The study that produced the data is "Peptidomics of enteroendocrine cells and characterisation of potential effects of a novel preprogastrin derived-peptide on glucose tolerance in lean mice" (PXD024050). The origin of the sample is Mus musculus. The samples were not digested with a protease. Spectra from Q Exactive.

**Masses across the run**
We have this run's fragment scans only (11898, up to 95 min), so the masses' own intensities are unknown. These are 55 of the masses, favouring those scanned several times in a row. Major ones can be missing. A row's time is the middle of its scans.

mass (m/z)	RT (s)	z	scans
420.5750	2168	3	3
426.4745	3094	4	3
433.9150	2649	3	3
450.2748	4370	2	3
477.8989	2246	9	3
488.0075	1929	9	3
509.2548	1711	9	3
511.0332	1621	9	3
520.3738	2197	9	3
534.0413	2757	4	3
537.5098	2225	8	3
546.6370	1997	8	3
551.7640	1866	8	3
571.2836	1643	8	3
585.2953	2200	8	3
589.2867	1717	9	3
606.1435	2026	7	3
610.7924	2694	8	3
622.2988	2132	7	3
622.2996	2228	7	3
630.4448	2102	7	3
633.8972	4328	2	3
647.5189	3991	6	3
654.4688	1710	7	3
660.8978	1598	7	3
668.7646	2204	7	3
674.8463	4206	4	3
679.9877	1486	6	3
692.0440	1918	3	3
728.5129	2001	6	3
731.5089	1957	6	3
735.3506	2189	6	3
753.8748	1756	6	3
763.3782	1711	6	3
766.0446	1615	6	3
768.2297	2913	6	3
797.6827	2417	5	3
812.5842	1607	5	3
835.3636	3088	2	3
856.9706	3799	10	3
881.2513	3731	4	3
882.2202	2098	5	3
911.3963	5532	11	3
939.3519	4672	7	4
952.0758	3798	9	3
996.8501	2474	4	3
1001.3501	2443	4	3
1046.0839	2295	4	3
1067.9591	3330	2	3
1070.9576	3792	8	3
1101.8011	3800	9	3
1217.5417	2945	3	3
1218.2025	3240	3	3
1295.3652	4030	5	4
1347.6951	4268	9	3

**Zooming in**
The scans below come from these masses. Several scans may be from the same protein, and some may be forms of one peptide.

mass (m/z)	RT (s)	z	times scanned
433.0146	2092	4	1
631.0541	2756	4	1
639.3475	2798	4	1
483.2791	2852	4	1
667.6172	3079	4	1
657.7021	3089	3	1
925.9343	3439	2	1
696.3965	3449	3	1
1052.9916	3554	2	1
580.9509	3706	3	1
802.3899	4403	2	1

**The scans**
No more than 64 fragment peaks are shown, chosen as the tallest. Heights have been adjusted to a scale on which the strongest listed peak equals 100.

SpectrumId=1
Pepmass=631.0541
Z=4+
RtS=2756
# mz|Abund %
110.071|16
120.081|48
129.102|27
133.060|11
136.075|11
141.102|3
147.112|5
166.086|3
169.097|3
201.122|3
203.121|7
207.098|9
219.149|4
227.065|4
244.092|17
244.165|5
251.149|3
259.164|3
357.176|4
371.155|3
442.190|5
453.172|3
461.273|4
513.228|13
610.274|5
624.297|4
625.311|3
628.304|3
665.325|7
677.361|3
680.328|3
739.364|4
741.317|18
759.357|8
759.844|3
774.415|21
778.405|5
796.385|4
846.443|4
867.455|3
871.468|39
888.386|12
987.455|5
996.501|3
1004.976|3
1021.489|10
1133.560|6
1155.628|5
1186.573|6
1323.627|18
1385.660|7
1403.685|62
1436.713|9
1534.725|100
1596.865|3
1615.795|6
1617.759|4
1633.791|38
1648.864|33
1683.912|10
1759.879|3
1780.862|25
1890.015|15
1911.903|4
Assignment: APSADAPMFVMGVNHEKYDNSLK, secure
Source protein: Glyceraldehyde-3-phosphate dehydrogenase (Gapdh, P16858)
What each peak is: 147.112 (y1 +K); 461.273 (y4 +NSL); 739.364 (y6 +YD); 867.455 (y7 +K); 996.501 (y8 +E); 1133.560 (y9 +H); 624.297 (y10²⁺ +N); 1403.685 (y12 +GV); 1534.725 (y13 +M); 1633.791 (y14 +V); 1780.862 (y15 +F); 1911.903 (y16 +M); 1004.976 (y17²⁺ +P); 169.097 (b2 +AP); 442.190 (b5 +SAD); 513.228 (b6 +A); 610.274 (b7 +P); 741.317 (b8 +M); 888.386 (b9 +F); 987.455 (b10 +V); 129.102 (y1-H2O); 665.325 (y11-NH3²⁺); 1385.660 (y12-H2O); 759.357 (y13-NH3²⁺); 1615.795 (y14-H2O); 141.102 (a2); 201.122 (internal SL); 371.155 (internal PSAD); 110.071 (immonium H); 120.081 (immonium F); 136.075 (immonium Y)

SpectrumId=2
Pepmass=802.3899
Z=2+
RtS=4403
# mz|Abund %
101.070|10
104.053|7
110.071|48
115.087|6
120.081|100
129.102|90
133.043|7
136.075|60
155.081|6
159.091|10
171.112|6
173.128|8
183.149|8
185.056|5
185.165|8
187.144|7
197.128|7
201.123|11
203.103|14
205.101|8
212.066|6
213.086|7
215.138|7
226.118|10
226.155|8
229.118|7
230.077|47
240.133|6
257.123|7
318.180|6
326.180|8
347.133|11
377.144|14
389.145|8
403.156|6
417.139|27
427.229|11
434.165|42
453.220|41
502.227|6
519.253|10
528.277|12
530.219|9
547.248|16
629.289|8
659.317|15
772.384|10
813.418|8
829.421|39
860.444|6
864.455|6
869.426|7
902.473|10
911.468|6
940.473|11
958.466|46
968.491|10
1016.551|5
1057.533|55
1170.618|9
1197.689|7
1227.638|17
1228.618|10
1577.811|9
Assignment: DNFGIVEGLMTTVHA, secure
Source protein: Glyceraldehyde-3-phosphate dehydrogenase (Gapdh, P16858)
What each peak is: 326.180 (y3 +VHA); 427.229 (y4 +T); 528.277 (y5 +T); 659.317 (y6 +M); 829.421 (y8 +GL); 958.466 (y9 +E); 1057.533 (y10 +V); 1170.618 (y11 +I); 1227.638 (y12 +G); 230.077 (b2 +DN); 377.144 (b3 +F); 434.165 (b4 +G); 547.248 (b5 +I); 212.066 (b2-H2O); 417.139 (b4-NH3); 530.219 (b5-NH3); 629.289 (b6-NH3); 519.253 (a5); 171.112 (internal GI); 173.128 (internal TV-CO); 201.123 (internal TV); 203.103 (internal TT); 229.118 (internal VE); 318.180 (internal FGI); 104.053 (immonium M); 110.071 (immonium H); 120.081 (immonium F)

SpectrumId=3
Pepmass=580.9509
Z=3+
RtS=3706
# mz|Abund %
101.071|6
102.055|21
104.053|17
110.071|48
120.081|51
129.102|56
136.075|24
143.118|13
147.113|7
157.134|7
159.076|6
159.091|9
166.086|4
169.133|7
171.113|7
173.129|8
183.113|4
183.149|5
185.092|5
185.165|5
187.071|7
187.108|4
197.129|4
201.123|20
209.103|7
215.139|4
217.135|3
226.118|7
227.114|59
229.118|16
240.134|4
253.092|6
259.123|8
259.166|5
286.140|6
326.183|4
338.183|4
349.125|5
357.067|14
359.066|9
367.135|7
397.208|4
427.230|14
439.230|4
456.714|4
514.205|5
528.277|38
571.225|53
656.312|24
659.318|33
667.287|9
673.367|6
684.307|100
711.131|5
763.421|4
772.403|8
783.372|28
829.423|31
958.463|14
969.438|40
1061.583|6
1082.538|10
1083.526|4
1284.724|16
Compared with scan 2, this peptide measures about 137.07 Da heavier. Recurring here: scan 2's y3, y4, y5, y6, y8 and y9. Shifted by that mass: that scan's b2 to 367.135 (b3 here), b3 to 514.205 (b4 here), b4 to 571.225 (b5 here), b5 to 684.307 (b6 here).
Assignment: HDNFGIVEGLMTTVHA, secure
Source protein: Glyceraldehyde-3-phosphate dehydrogenase (Gapdh, P16858)
What each peak is: 227.114 (y2 +HA); 326.183 (y3 +V); 427.230 (y4 +T); 528.277 (y5 +T); 659.318 (y6 +M); 772.403 (y7 +L); 829.423 (y8 +G); 958.463 (y9 +E); 253.092 (b2 +HD); 367.135 (b3 +N); 514.205 (b4 +F); 571.225 (b5 +G); 684.307 (b6 +I); 783.372 (b7 +V); 456.714 (b8²⁺ +E); 969.438 (b9 +G); 209.103 (y2-H2O); 349.125 (b3-H2O); 667.287 (b6-NH3); 656.312 (a6); 143.118 (internal GI-CO); 159.076 (internal EG-CO); 171.113 (internal GI); 173.129 (internal TV-CO); 183.113 (internal TV-H2O); 187.071 (internal EG); 201.123 (internal TV); 229.118 (internal VE); 286.140 (internal VEG); 338.183 (internal TVH); 439.230 (internal TTVH); 102.055 (immonium E); 104.053 (immonium M); 110.071 (immonium H); 120.081 (immonium F)

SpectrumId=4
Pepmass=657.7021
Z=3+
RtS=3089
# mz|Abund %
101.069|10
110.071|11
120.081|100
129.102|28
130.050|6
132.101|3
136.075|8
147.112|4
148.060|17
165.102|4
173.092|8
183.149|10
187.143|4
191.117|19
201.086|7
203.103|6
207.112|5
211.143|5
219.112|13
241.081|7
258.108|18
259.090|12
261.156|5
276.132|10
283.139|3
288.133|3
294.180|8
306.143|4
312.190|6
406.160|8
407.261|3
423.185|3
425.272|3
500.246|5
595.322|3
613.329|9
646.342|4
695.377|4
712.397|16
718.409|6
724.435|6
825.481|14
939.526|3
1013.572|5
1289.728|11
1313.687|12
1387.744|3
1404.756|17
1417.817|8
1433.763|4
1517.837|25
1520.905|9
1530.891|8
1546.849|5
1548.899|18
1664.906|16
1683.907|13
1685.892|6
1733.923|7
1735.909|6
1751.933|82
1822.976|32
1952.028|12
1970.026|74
Assignment: AENGKLVINGKPITIFQE, secure
Source protein: Glyceraldehyde-3-phosphate dehydrogenase (Gapdh, P16858)
What each peak is: 148.060 (y1 +E); 423.185 (y3 +FQ); 201.086 (b2 +AE); 500.246 (b5 +NGK); 613.329 (b6 +L); 712.397 (b7 +V); 825.481 (b8 +I); 939.526 (b9 +N); 718.409 (b14²⁺); 1548.899 (b15 +I); 130.050 (y1-H2O); 258.108 (y2-H2O); 259.090 (y2-NH3); 406.160 (y3-NH3); 595.322 (b6-H2O); 695.377 (b7-NH3); 1417.817 (b14-H2O); 1530.891 (b15-H2O); 173.092 (a2); 1520.905 (a15); 294.180 (internal PIT-H2O); 312.190 (internal PIT); 425.272 (internal PITI); 120.081 (immonium F)

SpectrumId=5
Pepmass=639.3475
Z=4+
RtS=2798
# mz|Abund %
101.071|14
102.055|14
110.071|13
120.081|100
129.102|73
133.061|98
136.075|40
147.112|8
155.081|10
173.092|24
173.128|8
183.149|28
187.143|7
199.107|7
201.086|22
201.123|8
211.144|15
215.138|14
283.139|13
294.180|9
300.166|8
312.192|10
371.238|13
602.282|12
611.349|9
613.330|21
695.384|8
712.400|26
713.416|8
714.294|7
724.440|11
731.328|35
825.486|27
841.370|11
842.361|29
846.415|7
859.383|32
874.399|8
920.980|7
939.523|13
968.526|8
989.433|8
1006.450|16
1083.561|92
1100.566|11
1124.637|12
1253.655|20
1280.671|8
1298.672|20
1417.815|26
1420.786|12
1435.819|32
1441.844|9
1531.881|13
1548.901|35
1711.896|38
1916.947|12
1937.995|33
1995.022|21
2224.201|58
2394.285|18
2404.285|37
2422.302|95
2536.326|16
Relative to scan 4, the neutral mass is about 583.28 Da heavier. The peaks in common include that scan's b2, b6, b7, b8, b9 and b15. Shifted by that mass: that scan's y1 to 731.328 (y6 here), y3 to 1006.450 (y8 here).
Assignment: AENGKLVINGKPITIFQERDPTN, secure
Source protein: Glyceraldehyde-3-phosphate dehydrogenase (Gapdh, P16858)
What each peak is: 133.061 (y1 +N); 602.282 (y5); 731.328 (y6 +E); 859.383 (y7 +Q); 1006.450 (y8 +F); 201.086 (b2 +AE); 613.330 (b6); 712.400 (b7 +V); 825.486 (b8 +I); 939.523 (b9 +N); 1124.637 (b11 +GK); 611.349 (b12²⁺ +P); 1435.819 (b14 +IT); 1548.901 (b15 +I); 2224.201 (b20); 2422.302 (b22 +PT); 714.294 (y6-NH3); 841.370 (y7-H2O); 842.361 (y7-NH3); 989.433 (y8-NH3); 1417.815 (b14-H2O); 1531.881 (b15-NH3); 968.526 (b18-NH3²⁺); 2404.285 (b22-H2O); 173.092 (a2); 183.149 (internal PI-CO); 187.143 (internal IT-CO); 199.107 (internal PT); 211.144 (internal PI); 215.138 (internal IT); 294.180 (internal PIT-H2O); 300.166 (internal NGK); 312.192 (internal PIT); 101.071 (immonium Q); 102.055 (immonium E); 120.081 (immonium F)

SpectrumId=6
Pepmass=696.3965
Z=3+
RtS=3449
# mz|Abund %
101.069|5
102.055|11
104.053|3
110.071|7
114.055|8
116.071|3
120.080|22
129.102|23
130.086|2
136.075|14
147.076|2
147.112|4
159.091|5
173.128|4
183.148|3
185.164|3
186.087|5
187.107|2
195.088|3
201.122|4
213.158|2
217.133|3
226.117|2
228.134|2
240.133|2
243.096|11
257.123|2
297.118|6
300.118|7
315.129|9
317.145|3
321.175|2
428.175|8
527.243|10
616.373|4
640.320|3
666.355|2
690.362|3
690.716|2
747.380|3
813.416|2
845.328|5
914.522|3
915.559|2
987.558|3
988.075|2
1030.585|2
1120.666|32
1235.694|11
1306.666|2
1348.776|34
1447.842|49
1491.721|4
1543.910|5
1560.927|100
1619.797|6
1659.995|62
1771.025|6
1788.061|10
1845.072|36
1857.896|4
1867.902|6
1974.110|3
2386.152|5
Assignment: [Acetyl]-AEGQVLVLDGRGHLLGRLAA, probable
Source protein: Large ribosomal subunit protein uL13 (Rpl13a, P19253)
What each peak is: 1120.666 (y11); 1235.694 (y12 +D); 1348.776 (y13 +L); 1447.842 (y14 +V); 1560.927 (y15 +L); 1659.995 (y16 +V); 1788.061 (y17 +Q); 1845.072 (y18 +G); 1974.110 (y19 +E); 987.558 (y19²⁺); 114.055 (b1 +[Acetyl]-A); 243.096 (b2 +E); 300.118 (b3 +G); 428.175 (b4 +Q); 527.243 (b5 +V); 1543.910 (y15-NH3); 1771.025 (y17-NH3); 914.522 (y18-NH3²⁺); 690.716 (parent-NH3³⁺); 185.164 (internal VL-CO); 186.087 (internal GQ); 195.088 (internal GH); 213.158 (internal VL); 228.134 (internal QV); 297.118 (internal EGQ-H2O); 315.129 (internal EGQ); 101.069 (immonium Q); 102.055 (immonium E); 110.071 (immonium H)

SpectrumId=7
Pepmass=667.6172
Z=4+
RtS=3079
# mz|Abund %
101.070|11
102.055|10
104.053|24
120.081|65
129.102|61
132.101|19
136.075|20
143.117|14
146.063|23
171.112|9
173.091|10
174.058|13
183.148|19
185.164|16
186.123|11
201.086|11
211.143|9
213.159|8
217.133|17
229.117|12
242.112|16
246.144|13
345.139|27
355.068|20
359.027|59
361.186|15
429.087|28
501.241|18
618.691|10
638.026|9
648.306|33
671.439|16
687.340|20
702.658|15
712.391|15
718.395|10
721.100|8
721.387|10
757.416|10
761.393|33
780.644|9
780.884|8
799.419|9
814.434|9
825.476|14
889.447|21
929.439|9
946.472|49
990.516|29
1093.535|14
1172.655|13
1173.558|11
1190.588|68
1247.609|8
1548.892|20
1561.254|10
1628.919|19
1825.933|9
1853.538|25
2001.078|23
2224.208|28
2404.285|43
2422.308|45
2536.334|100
Against scan 5, the neutral mass is about 113.08 Da heavier. Shared peaks include that scan's b2, b7, b8, b15, b20 and b22. Moved by the same mass: scan 5's y1 to 246.144 (y2 here).
Assignment: AENGKLVINGKPITIFQERDPTNI, probable
Source protein: Glyceraldehyde-3-phosphate dehydrogenase (Gapdh, P16858)
What each peak is: 132.101 (y1 +I); 246.144 (y2 +N); 201.086 (b2 +AE); 712.391 (b7); 825.476 (b8 +I); 1548.892 (b15); 2224.208 (b20); 2422.308 (b22 +PT); 2536.334 (b23 +N); 229.117 (y2-NH3); 1825.933 (y16-NH3); 242.112 (b5-NH3²⁺); 2404.285 (b22-H2O); 173.091 (a2); 101.070 (immonium Q); 102.055 (immonium E); 120.081 (immonium F)

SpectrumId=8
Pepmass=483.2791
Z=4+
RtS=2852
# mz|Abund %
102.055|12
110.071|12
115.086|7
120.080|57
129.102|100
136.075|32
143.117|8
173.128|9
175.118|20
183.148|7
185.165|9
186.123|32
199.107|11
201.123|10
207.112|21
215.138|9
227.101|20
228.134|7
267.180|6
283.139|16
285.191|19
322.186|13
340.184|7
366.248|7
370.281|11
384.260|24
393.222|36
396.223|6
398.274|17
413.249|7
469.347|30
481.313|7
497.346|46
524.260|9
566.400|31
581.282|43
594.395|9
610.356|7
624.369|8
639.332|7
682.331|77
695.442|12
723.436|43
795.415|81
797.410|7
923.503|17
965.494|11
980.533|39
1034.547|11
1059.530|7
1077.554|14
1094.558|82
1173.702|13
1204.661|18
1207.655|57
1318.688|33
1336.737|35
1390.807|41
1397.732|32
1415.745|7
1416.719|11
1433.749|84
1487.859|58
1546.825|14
Assignment: VGKVIPELNGKLTGMAFR, secure
Source protein: Glyceraldehyde-3-phosphate dehydrogenase (Gapdh, P16858)
What each peak is: 175.118 (y1 +R); 322.186 (y2 +F); 393.222 (y3 +A); 524.260 (y4 +M); 581.282 (y5 +G); 682.331 (y6 +T); 795.415 (y7 +L); 923.503 (y8 +K); 980.533 (y9 +G); 1207.655 (y11 +LN); 1433.749 (y13 +PE); 1546.825 (y14 +I); 285.191 (b3 +VGK); 384.260 (b4 +V); 497.346 (b5 +I); 594.395 (b6 +P); 723.436 (b7 +E); 1077.554 (y10-NH3); 1318.688 (y12-H2O); 1415.745 (y13-H2O); 1416.719 (y13-NH3); 267.180 (b3-H2O); 366.248 (b4-H2O); 129.102 (a2); 469.347 (a5); 566.400 (a6); 695.442 (a7); 186.123 (internal GK); 199.107 (internal PE-CO); 215.138 (internal LT); 227.101 (internal PE); 228.134 (internal LN); 340.184 (internal IPE); 398.274 (internal GKVI); 413.249 (internal LNGK); 102.055 (immonium E); 120.080 (immonium F)

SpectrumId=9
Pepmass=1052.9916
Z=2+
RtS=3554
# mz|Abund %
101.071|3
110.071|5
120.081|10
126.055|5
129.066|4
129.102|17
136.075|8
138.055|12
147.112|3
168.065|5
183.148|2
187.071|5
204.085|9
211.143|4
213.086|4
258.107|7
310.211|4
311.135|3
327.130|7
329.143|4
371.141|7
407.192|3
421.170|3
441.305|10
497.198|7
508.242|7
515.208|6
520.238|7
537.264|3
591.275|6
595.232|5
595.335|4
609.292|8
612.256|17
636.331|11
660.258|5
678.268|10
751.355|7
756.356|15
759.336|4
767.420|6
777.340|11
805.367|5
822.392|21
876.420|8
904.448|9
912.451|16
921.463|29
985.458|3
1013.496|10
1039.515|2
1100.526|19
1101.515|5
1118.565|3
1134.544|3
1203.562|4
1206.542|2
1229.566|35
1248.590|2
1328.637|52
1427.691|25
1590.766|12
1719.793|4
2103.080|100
Assignment: GEAGAEYVVESTGVFTTMEK, secure
Source protein: Glyceraldehyde-3-phosphate dehydrogenase (Gapdh, P16858)
What each peak is: 147.112 (y1 +K); 407.192 (y3 +ME); 508.242 (y4 +T); 609.292 (y5 +T); 756.356 (y6 +F); 912.451 (y8 +GV); 1013.496 (y9 +T); 1100.526 (y10 +S); 1229.566 (y11 +E); 1328.637 (y12 +V); 1427.691 (y13 +V); 1590.766 (y14 +Y); 1719.793 (y15 +E); 187.071 (b2 +GE); 258.107 (b3 +A); 515.208 (b6 +GAE); 678.268 (b7 +Y); 777.340 (b8 +V); 129.102 (y1-H2O); 591.275 (y5-H2O); 497.198 (b6-H2O); 660.258 (b7-H2O); 759.336 (b8-H2O); 101.071 (internal AG-CO); 129.066 (internal AG); 329.143 (internal EAGA); 421.170 (internal GAEY); 120.081 (immonium F); 136.075 (immonium Y)

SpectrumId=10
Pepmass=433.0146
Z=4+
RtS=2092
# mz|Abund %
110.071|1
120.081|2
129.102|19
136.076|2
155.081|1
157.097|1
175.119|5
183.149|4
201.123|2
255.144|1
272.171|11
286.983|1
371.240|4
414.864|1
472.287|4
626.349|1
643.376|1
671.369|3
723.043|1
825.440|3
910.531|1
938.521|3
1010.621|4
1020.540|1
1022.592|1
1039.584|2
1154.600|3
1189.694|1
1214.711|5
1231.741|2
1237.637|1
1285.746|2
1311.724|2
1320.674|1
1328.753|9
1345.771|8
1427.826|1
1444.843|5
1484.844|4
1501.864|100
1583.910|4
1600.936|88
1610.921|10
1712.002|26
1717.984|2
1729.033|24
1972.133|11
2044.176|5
Assignment: KVGVNGFGRIGRLVTR, probable
Source protein: Glyceraldehyde-3-phosphate dehydrogenase (Gapdh, P16858)
What each peak is: 175.119 (y1 +R); 1231.741 (y11); 1345.771 (y12 +N); 1444.843 (y13 +V); 1501.864 (y14 +G); 1600.936 (y15 +V); 1010.621 (y9-NH3); 1214.711 (y11-NH3); 1328.753 (y12-NH3); 1427.826 (y13-NH3); 1484.844 (y14-NH3); 1583.910 (y15-NH3); 1729.033 (parent); 129.102 (internal VG-CO); 157.097 (internal VG); 201.123 (internal VT); 120.081 (immonium F)

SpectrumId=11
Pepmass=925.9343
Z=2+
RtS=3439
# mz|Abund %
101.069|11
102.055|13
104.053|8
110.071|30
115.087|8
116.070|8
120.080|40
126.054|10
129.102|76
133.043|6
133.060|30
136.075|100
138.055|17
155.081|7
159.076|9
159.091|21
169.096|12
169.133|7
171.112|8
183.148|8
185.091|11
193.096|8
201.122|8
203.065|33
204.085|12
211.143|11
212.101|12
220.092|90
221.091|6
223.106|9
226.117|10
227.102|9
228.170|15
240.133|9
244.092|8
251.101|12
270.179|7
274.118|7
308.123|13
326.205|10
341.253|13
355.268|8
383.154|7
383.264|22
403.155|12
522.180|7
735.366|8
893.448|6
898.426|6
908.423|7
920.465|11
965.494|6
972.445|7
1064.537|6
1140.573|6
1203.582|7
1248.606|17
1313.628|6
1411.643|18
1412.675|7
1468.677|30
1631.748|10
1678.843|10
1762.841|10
Assignment: VKLISWYDNEYGYSN, probable
Source protein: Glyceraldehyde-3-phosphate dehydrogenase (Gapdh, P16858)
What each peak is: 133.060 (y1 +N); 220.092 (y2 +S); 383.154 (y3 +Y); 228.170 (b2 +VK); 341.253 (b3 +L); 203.065 (y2-NH3); 211.143 (b2-NH3); 308.123 (internal GYS); 355.268 (internal KLI); 522.180 (internal YDNE); 102.055 (immonium E); 136.075 (immonium Y); 159.091 (immonium W)

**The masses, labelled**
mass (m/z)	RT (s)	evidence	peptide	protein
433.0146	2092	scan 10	KVGVNGFGRIGRLVTR	Gapdh
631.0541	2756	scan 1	APSADAPMFVMGVNHEKYDNSLK	Gapdh
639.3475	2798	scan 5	AENGKLVINGKPITIFQERDPTN	Gapdh
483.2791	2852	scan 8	VGKVIPELNGKLTGMAFR	Gapdh
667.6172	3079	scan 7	AENGKLVINGKPITIFQERDPTNI	Gapdh
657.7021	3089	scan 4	AENGKLVINGKPITIFQE	Gapdh
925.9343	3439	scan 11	VKLISWYDNEYGYSN	Gapdh
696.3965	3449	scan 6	[Acetyl]-AEGQVLVLDGRGHLLGRLAA	Rpl13a
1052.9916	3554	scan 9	GEAGAEYVVESTGVFTTMEK	Gapdh
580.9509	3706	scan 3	HDNFGIVEGLMTTVHA	Gapdh
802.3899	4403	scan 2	DNFGIVEGLMTTVHA	Gapdh

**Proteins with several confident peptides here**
- Scans 1, 2, 3, 4, 5, 7, 8, 9, 10 and 11: 10 peptides of Glyceraldehyde-3-phosphate dehydrogenase (Gapdh, P16858). These scans cover residues 3-18, 60-83, 86-105, 121-143, 163-178, 215-232 and 306-320 of its 333 residues.